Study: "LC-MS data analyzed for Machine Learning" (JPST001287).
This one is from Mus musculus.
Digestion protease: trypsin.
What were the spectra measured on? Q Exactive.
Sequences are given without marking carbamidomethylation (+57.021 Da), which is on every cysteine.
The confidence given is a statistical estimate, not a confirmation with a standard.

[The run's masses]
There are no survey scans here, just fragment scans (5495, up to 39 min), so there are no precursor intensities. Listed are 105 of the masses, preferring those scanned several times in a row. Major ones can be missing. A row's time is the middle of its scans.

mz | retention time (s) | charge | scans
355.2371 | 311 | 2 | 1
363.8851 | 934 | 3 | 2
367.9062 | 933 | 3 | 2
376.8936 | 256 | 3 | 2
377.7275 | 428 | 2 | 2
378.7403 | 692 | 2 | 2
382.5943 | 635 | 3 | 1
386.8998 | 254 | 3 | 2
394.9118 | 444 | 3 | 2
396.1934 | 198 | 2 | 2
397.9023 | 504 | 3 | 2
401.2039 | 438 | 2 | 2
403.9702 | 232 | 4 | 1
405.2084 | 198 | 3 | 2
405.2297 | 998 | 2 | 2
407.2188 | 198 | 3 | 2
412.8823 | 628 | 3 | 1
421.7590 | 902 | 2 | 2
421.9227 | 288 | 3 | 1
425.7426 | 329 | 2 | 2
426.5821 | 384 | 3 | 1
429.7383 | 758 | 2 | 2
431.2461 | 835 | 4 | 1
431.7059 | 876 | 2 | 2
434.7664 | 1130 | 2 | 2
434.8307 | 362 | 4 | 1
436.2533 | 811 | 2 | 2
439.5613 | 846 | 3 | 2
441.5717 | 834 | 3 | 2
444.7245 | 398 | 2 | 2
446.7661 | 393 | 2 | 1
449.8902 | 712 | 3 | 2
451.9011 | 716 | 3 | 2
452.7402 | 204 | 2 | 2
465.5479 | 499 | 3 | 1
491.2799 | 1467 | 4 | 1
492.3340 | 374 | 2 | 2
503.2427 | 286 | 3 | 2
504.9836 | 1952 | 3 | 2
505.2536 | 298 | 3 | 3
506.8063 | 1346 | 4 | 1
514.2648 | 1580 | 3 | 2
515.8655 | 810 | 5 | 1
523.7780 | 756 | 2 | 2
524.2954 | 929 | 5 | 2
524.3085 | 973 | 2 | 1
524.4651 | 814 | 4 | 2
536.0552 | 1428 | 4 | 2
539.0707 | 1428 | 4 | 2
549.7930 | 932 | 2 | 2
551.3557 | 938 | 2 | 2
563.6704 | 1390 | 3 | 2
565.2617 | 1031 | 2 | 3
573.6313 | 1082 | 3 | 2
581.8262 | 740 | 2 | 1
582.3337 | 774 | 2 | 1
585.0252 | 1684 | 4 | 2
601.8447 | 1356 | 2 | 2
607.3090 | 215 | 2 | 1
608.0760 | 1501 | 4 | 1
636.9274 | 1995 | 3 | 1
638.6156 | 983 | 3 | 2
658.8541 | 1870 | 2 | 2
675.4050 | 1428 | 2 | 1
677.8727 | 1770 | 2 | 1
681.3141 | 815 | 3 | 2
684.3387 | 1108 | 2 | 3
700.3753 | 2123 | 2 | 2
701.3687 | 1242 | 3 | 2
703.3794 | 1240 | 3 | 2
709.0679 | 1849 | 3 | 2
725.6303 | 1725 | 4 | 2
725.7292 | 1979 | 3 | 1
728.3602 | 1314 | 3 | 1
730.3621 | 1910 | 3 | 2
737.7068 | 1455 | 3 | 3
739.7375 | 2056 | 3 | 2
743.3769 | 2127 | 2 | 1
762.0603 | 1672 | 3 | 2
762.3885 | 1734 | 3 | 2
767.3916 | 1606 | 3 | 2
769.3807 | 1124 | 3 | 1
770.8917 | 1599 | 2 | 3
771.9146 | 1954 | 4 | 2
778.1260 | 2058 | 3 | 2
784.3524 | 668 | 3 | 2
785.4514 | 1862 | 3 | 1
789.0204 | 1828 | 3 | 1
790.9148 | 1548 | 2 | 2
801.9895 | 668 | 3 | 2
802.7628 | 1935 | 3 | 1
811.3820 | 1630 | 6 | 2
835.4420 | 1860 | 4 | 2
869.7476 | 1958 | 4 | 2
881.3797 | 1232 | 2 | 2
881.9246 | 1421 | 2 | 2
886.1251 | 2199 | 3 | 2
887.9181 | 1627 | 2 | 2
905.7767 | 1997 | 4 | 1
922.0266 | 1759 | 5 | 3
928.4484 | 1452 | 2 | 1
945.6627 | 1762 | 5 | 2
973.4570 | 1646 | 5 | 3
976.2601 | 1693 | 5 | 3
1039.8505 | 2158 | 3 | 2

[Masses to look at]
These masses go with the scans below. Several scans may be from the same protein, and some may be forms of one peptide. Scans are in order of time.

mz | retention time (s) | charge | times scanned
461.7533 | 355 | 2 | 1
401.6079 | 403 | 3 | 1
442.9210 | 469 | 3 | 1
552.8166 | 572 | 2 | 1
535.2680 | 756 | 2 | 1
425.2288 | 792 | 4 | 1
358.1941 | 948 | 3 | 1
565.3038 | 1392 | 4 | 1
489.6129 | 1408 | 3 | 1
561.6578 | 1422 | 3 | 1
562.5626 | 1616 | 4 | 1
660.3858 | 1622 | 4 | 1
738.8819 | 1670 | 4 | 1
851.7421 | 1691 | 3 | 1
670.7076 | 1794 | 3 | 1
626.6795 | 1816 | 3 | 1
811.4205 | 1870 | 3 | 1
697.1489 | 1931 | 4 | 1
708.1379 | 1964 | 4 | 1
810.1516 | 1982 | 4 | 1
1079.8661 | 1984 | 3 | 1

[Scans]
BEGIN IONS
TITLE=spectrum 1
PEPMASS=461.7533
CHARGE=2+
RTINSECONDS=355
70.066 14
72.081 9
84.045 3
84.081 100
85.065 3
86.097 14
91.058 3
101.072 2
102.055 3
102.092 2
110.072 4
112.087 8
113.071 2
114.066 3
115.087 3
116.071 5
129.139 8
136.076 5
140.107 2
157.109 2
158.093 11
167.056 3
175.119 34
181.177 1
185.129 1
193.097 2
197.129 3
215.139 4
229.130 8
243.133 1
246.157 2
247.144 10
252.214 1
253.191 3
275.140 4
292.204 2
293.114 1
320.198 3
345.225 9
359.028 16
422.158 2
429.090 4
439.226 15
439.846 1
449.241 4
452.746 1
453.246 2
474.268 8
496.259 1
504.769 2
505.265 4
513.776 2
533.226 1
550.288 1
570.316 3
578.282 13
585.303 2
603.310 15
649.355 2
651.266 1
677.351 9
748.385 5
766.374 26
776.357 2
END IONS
Shortlist:
1. (me2)-KYEEVAR (confidence 75%)
2. K(me2)YEEVAR (confidence 10%)
Ion assignments (first sequence): 84.081 (immonium K-NH3); 175.119 (y1); 766.374 (y6); 603.310 (y5); 578.282 (b4); 158.093 (y1-NH3); 72.081 (immonium V); 345.225 (y3); 677.351 (b5); 129.139 (a1); 112.087 (immonium R-NH3); 229.130 (y2-NH3); 474.268 (y4); 136.076 (immonium Y); 748.385 (b6); 449.241 (b3); 84.045 (immonium E-H2O); 102.055 (immonium E); 320.198 (b2); 453.246 (precursor-NH3 2+); 246.157 (y2); 649.355 (a5); 292.204 (a2); 422.158 (internal YEE); 157.109 (y1-H2O); 585.303 (y5-H2O); 550.288 (a4); 452.746 (precursor-H2O 2+)

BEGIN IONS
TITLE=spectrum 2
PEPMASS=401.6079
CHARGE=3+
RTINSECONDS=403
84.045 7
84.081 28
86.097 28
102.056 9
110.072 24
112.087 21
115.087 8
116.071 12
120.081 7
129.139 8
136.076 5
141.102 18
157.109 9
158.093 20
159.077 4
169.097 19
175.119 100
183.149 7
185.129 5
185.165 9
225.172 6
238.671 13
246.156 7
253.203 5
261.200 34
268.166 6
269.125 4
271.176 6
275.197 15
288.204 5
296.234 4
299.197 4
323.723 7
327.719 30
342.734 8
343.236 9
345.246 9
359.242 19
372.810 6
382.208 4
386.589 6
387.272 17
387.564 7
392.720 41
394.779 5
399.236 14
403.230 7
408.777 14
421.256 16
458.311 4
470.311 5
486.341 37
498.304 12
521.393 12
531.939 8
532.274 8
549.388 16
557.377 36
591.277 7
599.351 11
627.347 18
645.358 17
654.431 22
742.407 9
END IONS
Shortlist:
1. K(me2)K(me2)VHPAVVIR (confidence 85%)
Ion assignments: 175.119 (y1); 486.341 (y4); 557.377 (y5); 327.719 (y6 2+); 86.097 (immonium L/I); 110.072 (immonium H); 654.431 (y6); 112.087 (immonium R-NH3); 158.093 (y1-NH3); 169.097 (internal PA); 359.242 (b6 2+); 141.102 (internal PA-CO); 387.272 (y3); 549.388 (b4); 275.197 (b4 2+); 408.777 (b7 2+); 521.393 (a4); 157.109 (y1-H2O); 129.139 (a1); 323.723 (b5 2+); 268.166 (internal PAV); 271.176 (y2-NH3); 288.204 (y2); 458.311 (b8 2+); 296.234 (b2-NH3)

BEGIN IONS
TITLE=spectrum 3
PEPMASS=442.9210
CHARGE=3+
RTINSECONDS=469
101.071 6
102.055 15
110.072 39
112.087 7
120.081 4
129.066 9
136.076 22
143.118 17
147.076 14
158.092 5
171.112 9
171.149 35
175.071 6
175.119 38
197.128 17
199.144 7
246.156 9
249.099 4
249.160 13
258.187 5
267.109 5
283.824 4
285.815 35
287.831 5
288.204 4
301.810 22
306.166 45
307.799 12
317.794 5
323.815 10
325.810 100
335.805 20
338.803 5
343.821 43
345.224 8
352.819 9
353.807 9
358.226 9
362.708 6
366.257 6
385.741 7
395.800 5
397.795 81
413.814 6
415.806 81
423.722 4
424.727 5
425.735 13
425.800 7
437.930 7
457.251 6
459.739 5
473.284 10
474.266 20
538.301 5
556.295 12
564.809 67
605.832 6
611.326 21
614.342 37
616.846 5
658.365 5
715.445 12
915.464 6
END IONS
Shortlist:
1. VVGK(me2)EQGQNLAR (confidence 85%)
Ion assignments: 564.809 (y10 2+); 175.119 (y1); 614.342 (y11 2+); 171.149 (a2); 102.055 (immonium E); 556.295 (y10-NH3 2+); 473.284 (y4); 246.156 (y2); 112.087 (immonium R-NH3); 199.144 (b2); 605.832 (y11-NH3 2+); 915.464 (y8); 101.071 (immonium Q); 158.092 (y1-NH3); 658.365 (y6)

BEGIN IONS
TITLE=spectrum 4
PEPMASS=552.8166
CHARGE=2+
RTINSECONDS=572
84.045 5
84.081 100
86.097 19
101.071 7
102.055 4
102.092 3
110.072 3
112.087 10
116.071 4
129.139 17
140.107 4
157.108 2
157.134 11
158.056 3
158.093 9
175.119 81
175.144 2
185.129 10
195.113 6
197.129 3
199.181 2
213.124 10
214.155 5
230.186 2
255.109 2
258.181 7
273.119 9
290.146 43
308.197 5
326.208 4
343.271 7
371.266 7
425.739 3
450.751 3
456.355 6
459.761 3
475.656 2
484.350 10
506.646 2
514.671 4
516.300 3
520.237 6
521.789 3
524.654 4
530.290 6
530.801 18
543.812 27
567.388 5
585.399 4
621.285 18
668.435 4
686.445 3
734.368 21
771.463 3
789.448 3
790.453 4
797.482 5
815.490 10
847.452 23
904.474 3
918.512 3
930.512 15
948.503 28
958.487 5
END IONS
Shortlist:
1. (me2)-KTILTTEDR (confidence 85%)
Ion assignments: 84.081 (immonium K-NH3); 175.119 (y1); 290.146 (y2); 948.503 (y8); 543.812 (precursor-H2O 2+); 847.452 (y7); 734.368 (y6); 86.097 (immonium L/I); 621.285 (y5); 129.139 (a1); 930.512 (b8); 157.134 (b1); 815.490 (b7); 484.350 (b4); 112.087 (immonium R-NH3); 158.093 (y1-NH3); 273.119 (y2-NH3); 371.266 (b3); 343.271 (a3); 258.181 (b2); 456.355 (a4); 520.237 (y4); 84.045 (immonium E-H2O); 567.388 (b5-H2O); 797.482 (b7-H2O); 585.399 (b5); 102.055 (immonium E); 668.435 (b6-H2O); 686.445 (b6); 157.108 (y1-H2O); 230.186 (a2)

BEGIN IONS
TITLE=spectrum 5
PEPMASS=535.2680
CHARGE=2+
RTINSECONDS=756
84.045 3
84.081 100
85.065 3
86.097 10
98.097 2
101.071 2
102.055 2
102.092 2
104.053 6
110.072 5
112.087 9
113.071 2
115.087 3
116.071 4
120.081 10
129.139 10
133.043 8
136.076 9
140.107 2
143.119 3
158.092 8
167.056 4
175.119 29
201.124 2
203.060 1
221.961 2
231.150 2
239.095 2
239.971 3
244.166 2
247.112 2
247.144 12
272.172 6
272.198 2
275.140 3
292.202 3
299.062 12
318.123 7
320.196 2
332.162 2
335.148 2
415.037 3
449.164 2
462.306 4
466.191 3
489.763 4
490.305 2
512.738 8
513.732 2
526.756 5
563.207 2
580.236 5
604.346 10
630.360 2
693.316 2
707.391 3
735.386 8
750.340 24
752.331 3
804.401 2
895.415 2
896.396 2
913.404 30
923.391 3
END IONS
Shortlist:
1. (me2)-KYGLNMCR (confidence 75%)
2. K(me2)YGLNMCR (confidence 15%)
Ion assignments (first sequence): 84.081 (immonium K-NH3); 913.404 (y7); 175.119 (y1); 750.340 (y6); 86.097 (immonium L/I); 129.139 (a1); 604.346 (b5); 112.087 (immonium R-NH3); 136.076 (immonium Y); 735.386 (b6); 158.092 (y1-NH3); 133.043 (immonium C(cam)); 318.123 (y2-NH3); 104.053 (immonium M); 526.756 (precursor-NH3 2+); 580.236 (y4); 462.306 (a4); 292.202 (a2); 466.191 (y3); 707.391 (a6); 693.316 (y5); 490.305 (b4); 895.415 (b7); 335.148 (y2); 320.196 (b2); 563.207 (y4-NH3); 449.164 (y3-NH3)

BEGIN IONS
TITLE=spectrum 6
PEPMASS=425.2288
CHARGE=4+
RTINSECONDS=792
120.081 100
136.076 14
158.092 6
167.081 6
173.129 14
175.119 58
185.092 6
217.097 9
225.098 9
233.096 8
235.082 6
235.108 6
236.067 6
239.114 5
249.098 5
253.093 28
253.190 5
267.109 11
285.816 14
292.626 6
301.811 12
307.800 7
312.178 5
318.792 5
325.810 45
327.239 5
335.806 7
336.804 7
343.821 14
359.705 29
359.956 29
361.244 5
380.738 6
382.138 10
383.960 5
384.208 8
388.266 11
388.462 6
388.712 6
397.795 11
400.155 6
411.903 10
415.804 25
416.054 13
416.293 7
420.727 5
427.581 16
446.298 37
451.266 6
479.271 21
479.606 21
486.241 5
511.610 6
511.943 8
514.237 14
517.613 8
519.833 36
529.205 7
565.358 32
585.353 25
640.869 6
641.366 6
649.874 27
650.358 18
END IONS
Shortlist:
1. FDHEMFGLK(me2)PK(me2)HR (confidence 90%)
Ion assignments: 120.081 (immonium F); 175.119 (y1); 446.298 (y7 2+); 519.833 (y8 2+); 565.358 (y4); 359.705 (y11 4+); 359.956 (y11 4+ 13C); 253.093 (internal DH); 649.874 (y10 2+); 585.353 (y9 2+); 479.606 (y11 3+ 13C); 479.271 (y11 3+); 267.109 (internal HE); 382.138 (internal DHE); 225.098 (internal DH-CO); 517.613 (y12 3+); 529.205 (b4); 388.712 (y12 4+ 13C); 641.366 (y10-NH3 2+); 235.108 (a2); 158.092 (y1-NH3); 388.462 (y12 4+); 640.869 (y10-H2O 2+); 249.098 (internal HE-H2O); 312.178 (y2); 361.244 (y5 2+); 239.114 (internal HE-CO); 420.727 (precursor-H2O 4+); 327.239 (internal GLK(me2))

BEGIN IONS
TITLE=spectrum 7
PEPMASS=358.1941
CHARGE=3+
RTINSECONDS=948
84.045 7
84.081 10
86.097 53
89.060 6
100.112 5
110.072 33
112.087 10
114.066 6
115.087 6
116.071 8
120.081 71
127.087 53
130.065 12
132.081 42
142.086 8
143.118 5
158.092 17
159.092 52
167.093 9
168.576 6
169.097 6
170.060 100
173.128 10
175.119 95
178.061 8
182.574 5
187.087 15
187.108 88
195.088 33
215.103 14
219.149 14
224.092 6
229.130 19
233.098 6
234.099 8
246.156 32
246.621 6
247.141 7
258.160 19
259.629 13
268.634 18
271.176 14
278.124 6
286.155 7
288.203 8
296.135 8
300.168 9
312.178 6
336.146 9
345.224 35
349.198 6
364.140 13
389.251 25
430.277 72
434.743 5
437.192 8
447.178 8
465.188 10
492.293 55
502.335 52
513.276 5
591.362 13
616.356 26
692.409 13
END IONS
Shortlist:
1. WGHTVFVAR (confidence 99%)
Ion assignments: 175.119 (y1); 120.081 (immonium F); 492.293 (y4); 159.092 (immonium W); 345.224 (y3); 110.072 (immonium H); 246.156 (y2); 229.130 (y2-NH3); 158.092 (y1-NH3); 591.362 (y5); 692.409 (y6); 112.087 (immonium R-NH3); 296.135 (internal GHT); 278.124 (internal GHT-H2O); 434.743 (y8-H2O 2+)

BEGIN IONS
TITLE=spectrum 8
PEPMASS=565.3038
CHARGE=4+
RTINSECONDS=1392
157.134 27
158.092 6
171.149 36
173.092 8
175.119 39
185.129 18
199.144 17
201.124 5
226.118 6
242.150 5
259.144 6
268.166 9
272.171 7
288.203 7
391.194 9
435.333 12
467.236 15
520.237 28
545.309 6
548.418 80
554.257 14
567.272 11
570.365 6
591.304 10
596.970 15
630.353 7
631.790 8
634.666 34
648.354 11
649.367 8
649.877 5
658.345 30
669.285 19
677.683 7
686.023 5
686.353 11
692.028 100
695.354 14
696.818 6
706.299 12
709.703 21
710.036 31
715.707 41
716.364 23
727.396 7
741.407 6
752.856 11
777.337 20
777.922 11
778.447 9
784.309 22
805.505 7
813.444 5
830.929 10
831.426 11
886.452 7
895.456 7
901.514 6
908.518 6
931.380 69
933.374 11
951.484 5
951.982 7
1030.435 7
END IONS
Shortlist:
1. LATALQK(me2)LEEAEK(me2)AADESER (confidence 85%)
Ion assignments: 692.028 (y18 3+); 715.707 (y19 3+); 175.119 (y1); 634.666 (y16 3+); 658.345 (y17 3+); 520.237 (y4); 157.134 (a2); 777.337 (y7); 185.129 (b2); 467.236 (y8 2+); 596.970 (y15 3+); 706.299 (y6); 567.272 (y10 2+); 831.426 (y14 2+ 13C); 752.856 (y13 2+); 830.929 (y14 2+); 268.166 (b3-H2O); 391.194 (y3); 173.092 (internal AT); 631.790 (y11 2+); 158.092 (y1-NH3); 242.150 (internal LQ)

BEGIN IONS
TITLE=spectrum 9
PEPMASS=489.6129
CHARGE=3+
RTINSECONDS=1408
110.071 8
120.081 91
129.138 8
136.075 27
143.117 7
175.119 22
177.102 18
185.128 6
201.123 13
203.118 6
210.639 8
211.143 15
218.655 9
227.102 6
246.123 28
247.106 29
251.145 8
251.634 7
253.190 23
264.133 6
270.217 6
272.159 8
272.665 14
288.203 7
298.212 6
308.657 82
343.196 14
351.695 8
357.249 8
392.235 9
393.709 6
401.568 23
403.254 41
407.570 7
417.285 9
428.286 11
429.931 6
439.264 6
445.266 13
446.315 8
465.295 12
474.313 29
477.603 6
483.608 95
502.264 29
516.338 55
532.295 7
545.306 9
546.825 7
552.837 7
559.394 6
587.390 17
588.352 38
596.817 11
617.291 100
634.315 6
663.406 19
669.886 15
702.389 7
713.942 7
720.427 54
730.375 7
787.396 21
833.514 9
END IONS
Shortlist:
1. QYAK(me2)DIGFIK(me2)LD (confidence 90%)
Ion assignments: 617.291 (b5-NH3); 483.608 (precursor-H2O 3+); 120.081 (immonium F); 308.657 (b5-H2O 2+); 516.338 (y4); 720.427 (y6); 403.254 (y3); 588.352 (y10 2+); 502.264 (b4-NH3); 136.075 (immonium Y); 787.396 (b7-NH3); 663.406 (y5); 669.886 (y11 2+); 343.196 (internal AK(me2)D); 833.514 (y7); 417.285 (internal FIK(me2)); 272.159 (internal K(me2)D); 251.145 (b4-H2O 2+); 251.634 (b4-NH3 2+); 730.375 (b6-NH3); 552.837 (y9 2+); 264.133 (a2); 270.217 (internal IK(me2)); 393.709 (b7-H2O 2+); 634.315 (b5)

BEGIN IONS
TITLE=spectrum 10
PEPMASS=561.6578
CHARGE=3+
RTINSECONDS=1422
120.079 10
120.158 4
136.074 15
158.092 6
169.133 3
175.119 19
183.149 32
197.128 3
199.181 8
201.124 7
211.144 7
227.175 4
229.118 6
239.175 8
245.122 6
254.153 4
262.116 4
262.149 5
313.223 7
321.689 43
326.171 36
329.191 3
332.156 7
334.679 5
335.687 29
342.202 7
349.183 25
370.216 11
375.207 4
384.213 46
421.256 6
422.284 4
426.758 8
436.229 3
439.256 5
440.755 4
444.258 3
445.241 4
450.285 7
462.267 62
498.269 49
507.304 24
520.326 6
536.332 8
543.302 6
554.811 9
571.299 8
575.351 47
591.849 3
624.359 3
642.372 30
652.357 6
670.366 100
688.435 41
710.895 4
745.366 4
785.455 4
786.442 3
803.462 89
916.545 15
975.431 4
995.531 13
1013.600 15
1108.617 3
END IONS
Shortlist:
1. VGK(me2)HGYPIDLLLSSR (confidence 85%)
Ion assignments: 670.366 (b6); 803.462 (y7); 462.267 (y4); 498.269 (b9 2+); 575.351 (y5); 384.213 (b7 2+); 688.435 (y6); 326.171 (internal PID); 183.149 (internal PI-CO); 642.372 (a6); 335.687 (b6 2+); 349.183 (y3); 507.304 (b5); 175.119 (y1); 136.074 (immonium Y); 916.545 (y8); 1013.600 (y9); 995.531 (b9); 554.811 (b10 2+); 199.181 (internal LL-CO); 342.202 (internal IDL); 211.144 (internal PI); 332.156 (y3-NH3); 201.124 (internal LS); 450.285 (b4); 313.223 (b3); 229.118 (internal ID); 652.357 (b6-H2O); 158.092 (y1-NH3); 245.122 (y2-NH3); 439.256 (internal PIDL); 262.149 (y2); 227.175 (internal LL); 785.455 (y7-H2O); 375.207 (b7-H2O 2+); 445.241 (y4-NH3); 254.153 (b5 2+); 440.755 (b8 2+); 786.442 (y7-NH3); 444.258 (y4-H2O); 1108.617 (b10)

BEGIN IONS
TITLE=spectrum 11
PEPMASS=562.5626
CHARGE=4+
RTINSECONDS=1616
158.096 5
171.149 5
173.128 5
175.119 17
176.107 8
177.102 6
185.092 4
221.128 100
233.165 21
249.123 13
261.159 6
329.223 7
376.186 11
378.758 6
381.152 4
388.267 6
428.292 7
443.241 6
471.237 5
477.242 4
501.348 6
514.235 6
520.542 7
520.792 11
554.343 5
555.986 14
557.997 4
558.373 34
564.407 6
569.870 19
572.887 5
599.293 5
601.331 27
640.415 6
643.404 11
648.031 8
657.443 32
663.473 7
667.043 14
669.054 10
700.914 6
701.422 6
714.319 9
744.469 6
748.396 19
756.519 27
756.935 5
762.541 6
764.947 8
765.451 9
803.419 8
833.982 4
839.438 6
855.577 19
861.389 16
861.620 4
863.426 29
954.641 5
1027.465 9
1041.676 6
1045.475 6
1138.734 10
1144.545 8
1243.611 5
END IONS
Shortlist:
1. TFYGLHQDFPSVVVVGLGK(me2)R (confidence 90%)
Ion assignments: 221.128 (a2); 558.373 (y5); 657.443 (y6); 855.577 (y8); 569.870 (y11 2+); 175.119 (y1); 667.043 (y18 3+); 555.986 (y15 3+); 249.123 (b2); 643.404 (y12 2+); 1138.734 (y11); 765.451 (y14 2+ 13C); 764.947 (y14 2+); 329.223 (y6 2+); 428.292 (y8 2+); 701.422 (y13 2+ 13C); 1041.676 (y10); 378.758 (y7 2+); 640.415 (y6-NH3); 501.348 (y4); 700.914 (y13 2+); 388.267 (y3); 471.237 (internal YGLH); 954.641 (y9); 381.152 (internal HQD); 185.092 (internal PS)

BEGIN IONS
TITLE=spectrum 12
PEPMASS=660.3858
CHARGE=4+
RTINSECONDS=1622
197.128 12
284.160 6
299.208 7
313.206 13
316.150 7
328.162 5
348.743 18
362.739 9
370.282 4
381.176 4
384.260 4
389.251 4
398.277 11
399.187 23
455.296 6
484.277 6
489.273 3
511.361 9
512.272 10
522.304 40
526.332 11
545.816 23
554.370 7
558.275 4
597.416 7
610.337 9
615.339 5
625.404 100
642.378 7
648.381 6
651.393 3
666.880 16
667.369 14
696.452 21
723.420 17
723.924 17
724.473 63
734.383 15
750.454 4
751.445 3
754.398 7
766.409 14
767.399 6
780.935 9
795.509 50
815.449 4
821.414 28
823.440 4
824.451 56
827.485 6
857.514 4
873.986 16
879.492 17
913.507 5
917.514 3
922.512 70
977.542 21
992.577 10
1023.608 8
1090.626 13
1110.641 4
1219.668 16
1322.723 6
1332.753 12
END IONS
Shortlist:
1. VAAK(me2)LNVAPVSDIIEIK(me2)SPDTFVR (confidence 85%)
Ion assignments: 625.404 (b6); 922.512 (y16 2+); 724.473 (b7); 824.451 (y14 2+); 795.509 (b8); 522.304 (y4); 821.414 (y7); 399.187 (internal PVSD); 545.816 (y9 2+); 977.542 (y8); 723.924 (y12 2+ 13C); 723.420 (y12 2+); 1219.668 (y10); 873.986 (y15 2+); 666.880 (y11 2+); 734.383 (y6); 1090.626 (y9); 313.206 (b6 2+); 197.128 (internal PV); 1332.753 (y11); 398.277 (b4); 512.272 (internal PVSDI); 610.337 (y10 2+); 511.361 (b5); 780.935 (y13 2+); 362.739 (b7 2+); 316.150 (internal SDI); 299.208 (internal AAK(me2)); 455.296 (internal AK(me2)LN); 284.160 (internal PVS); 615.339 (y16 3+); 913.507 (y16-H2O 2+); 389.251 (b8-H2O 2+); 370.282 (a4); 384.260 (internal K(me2)LN); 815.449 (y14-H2O 2+); 489.273 (y8 2+)

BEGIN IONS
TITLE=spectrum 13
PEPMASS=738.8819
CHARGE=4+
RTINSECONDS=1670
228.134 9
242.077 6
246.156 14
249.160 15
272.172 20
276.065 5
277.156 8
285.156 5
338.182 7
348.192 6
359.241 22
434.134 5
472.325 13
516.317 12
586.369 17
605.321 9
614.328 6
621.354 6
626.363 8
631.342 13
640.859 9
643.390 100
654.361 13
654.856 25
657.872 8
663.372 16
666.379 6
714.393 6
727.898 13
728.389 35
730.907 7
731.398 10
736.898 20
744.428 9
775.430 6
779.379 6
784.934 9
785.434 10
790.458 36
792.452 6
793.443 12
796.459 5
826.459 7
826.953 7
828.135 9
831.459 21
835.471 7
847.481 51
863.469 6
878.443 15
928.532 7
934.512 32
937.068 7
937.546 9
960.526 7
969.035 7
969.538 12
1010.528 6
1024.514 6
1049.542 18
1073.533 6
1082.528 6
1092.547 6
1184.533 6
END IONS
Shortlist:
1. QVVSHLQDK(me2)YVFITGCDSGFGNLLAR (confidence 80%)
Ion assignments: 643.390 (y6); 847.481 (y8); 790.458 (y7); 728.389 (b12-NH3 2+); 934.512 (y9); 654.856 (b11-NH3 2+); 359.241 (y3); 736.898 (b12 2+); 1049.542 (y10); 586.369 (y5); 663.372 (b11 2+); 246.156 (y2); 472.325 (y4); 727.898 (b12-H2O 2+); 654.361 (b11-H2O 2+); 793.443 (b13 2+); 785.434 (b13-NH3 2+ 13C); 605.321 (b10-NH3 2+); 228.134 (b2); 784.934 (b13-NH3 2+); 626.363 (y6-NH3); 338.182 (internal SHL); 863.469 (b15-H2O 2+); 276.065 (internal CD); 434.134 (internal TGCD); 285.156 (internal GNL)

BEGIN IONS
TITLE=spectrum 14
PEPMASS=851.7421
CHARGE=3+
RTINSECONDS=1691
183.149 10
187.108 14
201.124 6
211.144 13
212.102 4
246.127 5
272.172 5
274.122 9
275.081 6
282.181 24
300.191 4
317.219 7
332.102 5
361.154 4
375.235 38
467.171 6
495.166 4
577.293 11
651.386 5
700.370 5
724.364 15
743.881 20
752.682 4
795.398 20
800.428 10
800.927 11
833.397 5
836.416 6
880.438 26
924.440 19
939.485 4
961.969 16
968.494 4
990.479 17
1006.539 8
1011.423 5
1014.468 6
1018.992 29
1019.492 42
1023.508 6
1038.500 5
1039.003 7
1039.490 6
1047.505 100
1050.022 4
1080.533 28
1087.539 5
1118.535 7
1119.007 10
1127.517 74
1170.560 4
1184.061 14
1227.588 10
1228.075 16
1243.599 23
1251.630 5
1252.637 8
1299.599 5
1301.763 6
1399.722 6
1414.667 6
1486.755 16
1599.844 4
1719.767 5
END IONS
Shortlist:
1. VSLCGGGYCISK(me2)YGVEAFSDSLR (confidence 90%)
Ion assignments: 1047.505 (y19 2+); 1127.517 (y20 2+); 1019.492 (y18 2+ 13C); 375.235 (y3); 1018.992 (y18 2+); 1080.533 (y10); 880.438 (y15 2+); 282.181 (b3-H2O); 1243.599 (y11); 795.398 (y7); 743.881 (y13 2+); 924.440 (y8); 990.479 (y17 2+); 1486.755 (y13); 961.969 (y16 2+); 724.364 (y6); 1184.061 (y21 2+); 187.108 (b2); 577.293 (y5); 800.927 (y14 2+ 13C); 1119.007 (y20-NH3 2+); 800.428 (y14 2+); 1227.588 (y22 2+); 274.122 (internal LC); 1039.003 (y19-H2O 2+ 13C); 201.124 (internal SL); 1023.508 (y9); 275.081 (internal CGG); 1399.722 (y12); 246.127 (internal LC-CO); 700.370 (y12 2+); 332.102 (internal CGGG); 1038.500 (y19-H2O 2+); 300.191 (b3); 361.154 (internal SLC); 1599.844 (y14)

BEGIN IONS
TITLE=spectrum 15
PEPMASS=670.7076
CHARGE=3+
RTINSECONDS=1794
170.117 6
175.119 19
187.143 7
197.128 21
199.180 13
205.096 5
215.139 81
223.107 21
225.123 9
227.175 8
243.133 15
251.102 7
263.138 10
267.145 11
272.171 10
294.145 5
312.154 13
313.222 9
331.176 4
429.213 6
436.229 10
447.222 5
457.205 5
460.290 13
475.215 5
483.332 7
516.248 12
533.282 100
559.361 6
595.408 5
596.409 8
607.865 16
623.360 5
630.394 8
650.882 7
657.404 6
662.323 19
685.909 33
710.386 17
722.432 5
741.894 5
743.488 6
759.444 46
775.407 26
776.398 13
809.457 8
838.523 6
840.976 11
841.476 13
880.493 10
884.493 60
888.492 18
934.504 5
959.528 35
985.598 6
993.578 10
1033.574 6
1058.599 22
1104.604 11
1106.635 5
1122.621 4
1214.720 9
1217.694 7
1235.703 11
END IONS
Shortlist:
1. EISYFGVK(me2)VAIIEPGGFR (confidence 90%)
Ion assignments: 533.282 (y5); 215.139 (a2); 884.493 (y16 2+); 759.444 (y14 2+); 959.528 (y9); 685.909 (y13 2+); 775.407 (y7); 1058.599 (y10); 223.107 (internal SY-CO); 175.119 (y1); 662.323 (y6); 888.492 (y8); 607.865 (y11 2+); 243.133 (b2); 312.154 (b3-H2O); 841.476 (y15 2+ 13C); 199.180 (internal II-CO); 460.290 (internal FGVK(me2)); 267.145 (y5 2+); 1104.604 (b10-H2O); 840.976 (y15 2+); 1235.703 (b11); 436.229 (y4); 1214.720 (y11); 313.222 (internal GVK(me2)); 225.123 (b2-H2O); 227.175 (internal II); 251.102 (internal SY); 1217.694 (b11-H2O); 1033.574 (b9-H2O); 657.404 (y12 2+); 205.096 (internal FG); 934.504 (b8-H2O); 475.215 (b4-H2O); 1122.621 (b10)

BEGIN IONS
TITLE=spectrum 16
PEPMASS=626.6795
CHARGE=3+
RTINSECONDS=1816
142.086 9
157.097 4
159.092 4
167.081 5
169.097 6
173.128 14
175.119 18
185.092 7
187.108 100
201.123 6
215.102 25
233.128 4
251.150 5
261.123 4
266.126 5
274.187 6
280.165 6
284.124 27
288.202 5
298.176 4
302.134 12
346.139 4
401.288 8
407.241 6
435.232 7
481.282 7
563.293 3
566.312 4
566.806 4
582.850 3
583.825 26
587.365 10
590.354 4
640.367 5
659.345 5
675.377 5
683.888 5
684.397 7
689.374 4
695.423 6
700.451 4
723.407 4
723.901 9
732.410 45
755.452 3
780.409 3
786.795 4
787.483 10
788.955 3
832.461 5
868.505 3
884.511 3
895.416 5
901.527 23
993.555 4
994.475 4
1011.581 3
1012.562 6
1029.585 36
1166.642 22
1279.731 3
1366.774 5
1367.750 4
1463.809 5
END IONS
Shortlist:
1. DVSLPSLHQNSLWLLR (confidence 99%)
Ion assignments: 187.108 (a2); 732.410 (y12 2+); 1029.585 (y8); 284.124 (b3-H2O); 583.825 (y9 2+); 215.102 (b2); 901.527 (y7); 1166.642 (y9); 175.119 (y1); 173.128 (internal SL-CO); 302.134 (b3); 587.365 (y4); 787.483 (y6); 723.901 (y12-NH3 2+); 401.288 (y3); 435.232 (internal PSLH); 185.092 (internal PS); 1012.562 (y8-NH3); 201.123 (internal SL); 280.165 (internal SLP-H2O); 1463.809 (y12); 640.367 (y10 2+); 288.202 (y2); 832.461 (y14 2+); 251.150 (internal LH); 683.888 (y11 2+); 167.081 (internal PS-H2O); 266.126 (internal HQ); 723.407 (y12-H2O 2+); 159.092 (immonium W); 298.176 (internal SLP); 157.097 (internal PS-CO); 700.451 (y5); 788.955 (y13 2+); 563.293 (internal PSLHQ); 1279.731 (y10); 1011.581 (y8-H2O)

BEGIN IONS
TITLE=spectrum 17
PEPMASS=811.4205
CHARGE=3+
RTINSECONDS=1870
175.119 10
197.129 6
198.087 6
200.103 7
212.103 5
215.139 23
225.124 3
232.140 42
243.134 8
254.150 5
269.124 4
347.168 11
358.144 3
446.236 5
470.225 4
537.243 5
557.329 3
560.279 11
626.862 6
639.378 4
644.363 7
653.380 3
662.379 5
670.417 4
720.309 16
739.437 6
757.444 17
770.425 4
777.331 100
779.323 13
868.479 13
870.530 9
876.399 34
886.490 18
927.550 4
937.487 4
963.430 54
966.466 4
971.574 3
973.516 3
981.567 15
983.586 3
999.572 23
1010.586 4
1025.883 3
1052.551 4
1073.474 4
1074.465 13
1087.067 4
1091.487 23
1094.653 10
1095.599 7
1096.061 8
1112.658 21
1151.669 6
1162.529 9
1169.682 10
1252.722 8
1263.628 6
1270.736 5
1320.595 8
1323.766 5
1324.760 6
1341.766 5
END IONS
Shortlist:
1. ELSGTIK(me2)EILGTAQSVGCNVDGR (confidence 80%)
2. ELSGTK(me2)IEILGTAQSVGCNVDGR (confidence 5%)
Ion assignments (first sequence): 777.331 (y7); 963.430 (y9); 232.140 (y2); 876.399 (y8); 999.572 (b9); 1091.487 (y10); 215.139 (a2); 1112.658 (b10); 886.490 (b8); 757.444 (b7); 720.309 (y6); 981.567 (b9-H2O); 1074.465 (y10-NH3); 868.479 (b8-H2O); 347.168 (y3); 560.279 (y5); 1094.653 (b10-H2O); 175.119 (y1); 1169.682 (b11); 1162.529 (y11); 1320.595 (y13); 243.134 (b2); 1252.722 (b12-H2O); 200.103 (internal AQ); 626.862 (b12-H2O 2+); 739.437 (b7-H2O); 1151.669 (b11-H2O); 1270.736 (b12); 1341.766 (b13); 446.236 (y4); 662.379 (b13-H2O 2+); 537.243 (y10-H2O 2+); 470.225 (b5-H2O); 1073.474 (y10-H2O); 225.124 (b2-H2O); 971.574 (a9)

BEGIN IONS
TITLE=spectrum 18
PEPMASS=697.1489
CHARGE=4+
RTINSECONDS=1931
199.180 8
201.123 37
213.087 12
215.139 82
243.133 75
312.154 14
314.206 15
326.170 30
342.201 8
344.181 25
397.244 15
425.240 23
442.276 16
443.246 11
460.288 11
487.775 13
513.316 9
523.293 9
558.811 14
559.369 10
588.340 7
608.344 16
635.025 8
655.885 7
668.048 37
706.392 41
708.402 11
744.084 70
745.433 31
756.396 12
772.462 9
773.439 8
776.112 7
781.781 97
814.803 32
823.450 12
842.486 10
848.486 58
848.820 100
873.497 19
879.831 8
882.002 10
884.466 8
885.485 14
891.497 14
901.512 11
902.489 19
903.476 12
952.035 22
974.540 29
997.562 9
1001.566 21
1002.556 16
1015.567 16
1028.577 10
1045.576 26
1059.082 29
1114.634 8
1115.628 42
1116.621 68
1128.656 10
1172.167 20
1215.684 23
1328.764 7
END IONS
Shortlist:
1. LETVILDVTK(me2)TESIVAATQWVK(me2)ER (confidence 90%)
Ion assignments: 848.820 (y22 3+ 13C); 781.781 (y20 3+); 215.139 (a2); 243.133 (b2); 744.084 (y19 3+); 1116.621 (y9); 848.486 (y22 3+); 1115.628 (y19 2+); 706.392 (y18 3+); 668.048 (y17 3+); 201.123 (internal TV); 814.803 (y21 3+); 745.433 (y5); 326.170 (b3-H2O); 1059.082 (y18 2+); 974.540 (y7); 1045.576 (y8); 344.181 (b3); 1215.684 (y10); 425.240 (b4-H2O); 952.035 (y16 2+); 1001.566 (y17 2+); 1172.167 (y20 2+); 873.497 (y6); 608.344 (y10 2+); 442.276 (y3-H2O); 314.206 (internal TVI); 558.811 (y9 2+); 891.497 (y23 3+); 487.775 (y7 2+); 823.450 (y14 2+); 708.402 (y12 2+); 443.246 (b4); 460.288 (y3); 901.512 (y15 2+); 523.293 (y8 2+); 635.025 (y16 3+); 342.201 (internal ILD); 655.885 (y11-H2O 2+); 1328.764 (y11)

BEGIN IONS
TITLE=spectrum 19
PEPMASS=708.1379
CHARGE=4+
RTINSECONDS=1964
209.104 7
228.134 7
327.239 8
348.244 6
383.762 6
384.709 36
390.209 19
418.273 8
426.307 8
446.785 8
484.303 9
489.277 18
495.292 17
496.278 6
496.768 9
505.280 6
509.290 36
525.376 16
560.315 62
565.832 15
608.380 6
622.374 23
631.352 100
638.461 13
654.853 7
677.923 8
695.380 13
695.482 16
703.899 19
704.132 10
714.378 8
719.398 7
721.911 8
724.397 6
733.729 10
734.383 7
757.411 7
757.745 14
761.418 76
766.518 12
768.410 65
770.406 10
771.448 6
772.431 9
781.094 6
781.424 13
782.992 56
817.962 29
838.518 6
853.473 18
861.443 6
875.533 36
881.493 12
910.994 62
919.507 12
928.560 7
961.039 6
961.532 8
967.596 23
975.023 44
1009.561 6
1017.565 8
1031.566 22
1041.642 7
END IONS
Shortlist:
1. GLK(me2)SGENFK(me2)LLYDLADQLHAAVGASR (confidence 85%)
Ion assignments: 631.352 (y7); 761.418 (b13 2+); 768.410 (y8); 910.994 (b16 2+); 560.315 (y6); 975.023 (b17 2+); 384.709 (y8 2+); 509.290 (b9 2+); 817.962 (b14 2+); 622.374 (b11 2+); 1031.566 (b18 2+); 703.899 (b12 2+); 390.209 (y4); 489.277 (y5); 853.473 (b15 2+); 565.832 (b10 2+); 757.745 (b20 3+ 13C); 781.424 (b21 3+ 13C); 881.493 (y9); 733.729 (b19 3+); 496.768 (y10-NH3 2+); 327.239 (b3); 714.378 (b7); 1017.565 (b9); 209.104 (internal HA); 757.411 (b20 3+); 654.853 (y13 2+); 228.134 (internal AVG); 496.278 (y10-H2O 2+); 505.280 (y10 2+); 1009.561 (y10); 781.094 (b21 3+); 861.443 (b8)

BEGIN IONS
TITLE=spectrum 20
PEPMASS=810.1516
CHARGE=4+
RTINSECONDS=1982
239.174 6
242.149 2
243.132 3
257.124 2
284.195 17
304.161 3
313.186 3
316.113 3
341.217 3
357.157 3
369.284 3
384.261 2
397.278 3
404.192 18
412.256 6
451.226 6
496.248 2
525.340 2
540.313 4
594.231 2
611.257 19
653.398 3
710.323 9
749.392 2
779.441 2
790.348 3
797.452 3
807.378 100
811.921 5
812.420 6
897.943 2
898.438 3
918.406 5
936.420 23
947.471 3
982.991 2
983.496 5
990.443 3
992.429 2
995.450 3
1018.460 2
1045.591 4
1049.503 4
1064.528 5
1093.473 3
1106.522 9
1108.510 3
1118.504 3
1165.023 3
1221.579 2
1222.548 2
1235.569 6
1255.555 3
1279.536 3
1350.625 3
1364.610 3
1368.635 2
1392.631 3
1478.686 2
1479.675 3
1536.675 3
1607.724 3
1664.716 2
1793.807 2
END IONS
Shortlist:
1. IAVIGAGASGLTCIK(me2)CCLEEGLEPVCFER (confidence 80%)
Ion assignments: 807.378 (y6); 936.420 (y7); 611.257 (y4); 404.192 (y6 2+); 284.195 (b3); 1106.522 (y9); 710.323 (y5); 1235.569 (y10); 451.226 (y3); 918.406 (y7-H2O); 1049.503 (y8); 1364.610 (y11); 790.348 (y6-NH3); 797.452 (b10); 341.217 (internal AVIG); 653.398 (b8); 397.278 (b4); 369.284 (a4); 304.161 (y2); 243.132 (internal LE); 357.157 (internal PVC); 1392.631 (y24 2+); 316.113 (internal EEG); 594.231 (y4-NH3); 525.340 (b6); 257.124 (internal GAGA); 779.441 (b10-H2O); 242.149 (internal IGA)

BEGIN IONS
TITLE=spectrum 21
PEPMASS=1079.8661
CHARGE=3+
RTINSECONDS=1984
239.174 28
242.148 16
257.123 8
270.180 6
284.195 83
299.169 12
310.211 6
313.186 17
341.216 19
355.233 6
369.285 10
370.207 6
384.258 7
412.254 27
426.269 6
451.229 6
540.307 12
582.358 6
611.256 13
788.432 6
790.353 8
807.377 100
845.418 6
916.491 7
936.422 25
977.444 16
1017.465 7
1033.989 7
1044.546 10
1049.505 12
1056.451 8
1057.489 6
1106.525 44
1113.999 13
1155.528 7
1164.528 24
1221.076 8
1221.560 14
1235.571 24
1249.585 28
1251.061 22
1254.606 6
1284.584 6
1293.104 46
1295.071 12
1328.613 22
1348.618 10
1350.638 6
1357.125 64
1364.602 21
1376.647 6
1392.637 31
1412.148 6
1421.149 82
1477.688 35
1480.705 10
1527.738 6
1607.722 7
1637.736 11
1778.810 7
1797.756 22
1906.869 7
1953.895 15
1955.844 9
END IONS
Shortlist:
1. IAVIGAGASGLTCIK(me2)CCLEEGLEPVCFER (confidence 90%)
Ion assignments: 807.377 (y6); 284.195 (b3); 1421.149 (y25 2+); 1357.125 (y23 2+); 1293.104 (y21 2+); 1106.525 (y9); 1477.688 (y12); 1392.637 (y24 2+); 1249.585 (y20 2+); 936.422 (y7); 1235.571 (y10); 1164.528 (y18 2+); 1328.613 (y22 2+); 1797.756 (y14); 1364.602 (y11); 341.216 (internal AVIG); 977.444 (y15 2+); 242.148 (internal IGA); 1953.895 (y15); 611.256 (y4); 1113.999 (y17 2+); 299.169 (internal IGAG); 1049.505 (y8); 1637.736 (y13); 1348.618 (y23-NH3 2+); 1221.076 (y19 2+); 790.353 (y6-NH3); 257.123 (internal GAGA); 1155.528 (y18-H2O 2+); 1033.989 (y16 2+); 451.229 (y3); 1412.148 (y25-H2O 2+); 270.180 (internal VIG); 1284.584 (y21-NH3 2+); 582.358 (b7)

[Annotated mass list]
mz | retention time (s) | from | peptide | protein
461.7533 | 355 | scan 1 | (me2)-KYEEVAR (site uncertain) | Tpm3 (or a close relative)
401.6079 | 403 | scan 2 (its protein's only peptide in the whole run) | K(me2)K(me2)VHPAVVIR | Rpl23 (rests on one peptide)
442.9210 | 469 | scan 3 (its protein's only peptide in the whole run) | VVGK(me2)EQGQNLAR | Rap1a (or a close relative) (rests on one peptide)
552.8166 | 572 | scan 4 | (me2)-KTILTTEDR | Fmo5
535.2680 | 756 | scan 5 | (me2)-KYGLNMCR (site uncertain) | Rps29
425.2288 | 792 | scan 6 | FDHEMFGLK(me2)PK(me2)HR | Fmo5
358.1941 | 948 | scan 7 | WGHTVFVAR | Aspdh
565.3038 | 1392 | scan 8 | LATALQK(me2)LEEAEK(me2)AADESER | Tpm3 (or a close relative)
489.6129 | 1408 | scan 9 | QYAK(me2)DIGFIK(me2)LD | Rps29
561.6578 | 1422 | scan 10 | VGK(me2)HGYPIDLLLSSR | Fmo5
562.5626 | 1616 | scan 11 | TFYGLHQDFPSVVVVGLGK(me2)R | Lap3
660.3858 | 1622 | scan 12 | VAAK(me2)LNVAPVSDIIEIK(me2)SPDTFVR | Etfa
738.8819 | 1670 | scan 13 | QVVSHLQDK(me2)YVFITGCDSGFGNLLAR (uncertain) | Rdh7 (or a close relative), if the peptide is right
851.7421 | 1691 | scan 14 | VSLCGGGYCISK(me2)YGVEAFSDSLR | Rdh7
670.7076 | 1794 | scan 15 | EISYFGVK(me2)VAIIEPGGFR | Rdh7
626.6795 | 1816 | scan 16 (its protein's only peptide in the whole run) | DVSLPSLHQNSLWLLR | Ugt1a6 (rests on one peptide)
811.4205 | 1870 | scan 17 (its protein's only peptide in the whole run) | ELSGTIK(me2)EILGTAQSVGCNVDGR (uncertain) | Rpl12, if the peptide is right (rests on one peptide)
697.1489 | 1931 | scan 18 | LETVILDVTK(me2)TESIVAATQWVK(me2)ER | Rdh7 (or a close relative)
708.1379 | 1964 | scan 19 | GLK(me2)SGENFK(me2)LLYDLADQLHAAVGASR | Etfa
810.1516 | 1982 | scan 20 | IAVIGAGASGLTCIK(me2)CCLEEGLEPVCFER (uncertain) | Fmo5, if the peptide is right
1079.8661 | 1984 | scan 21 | IAVIGAGASGLTCIK(me2)CCLEEGLEPVCFER | Fmo5

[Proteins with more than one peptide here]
- Scans 1 and 8: 2 peptides of Tropomyosin alpha-3 chain (Tpm3, P21107). These scans cover residues 107-126 and 162-168 of its 285 residues. Each could also come from a close relative.
- Scans 4, 6, 10 and 21: 4 peptides of Flavin-containing monooxygenase 5 (Fmo5, P97872). These scans cover residues 6-34, 225-239, 265-277 and 486-494 of its 533 residues. Scan 20 may belong here too.
- Scans 5 and 9: 2 peptides of Small ribosomal subunit protein uS14 (Rps29, P62274). These scans cover residues 33-40 and 45-56 of its 56 residues.
- Scans 12 and 19: 2 peptides of Electron transfer flavoprotein subunit alpha, mitochondrial (Etfa, Q99LC5). These scans cover residues 123-146 and 224-249 of its 333 residues.
- Scans 14, 15 and 18: 3 peptides of Retinol dehydrogenase 7 (Rdh7, O88451). These scans cover residues 77-100, 168-190 and 192-209 of its 316 residues. 1 of the peptides could also come from a close relative. Scan 13 may belong here too.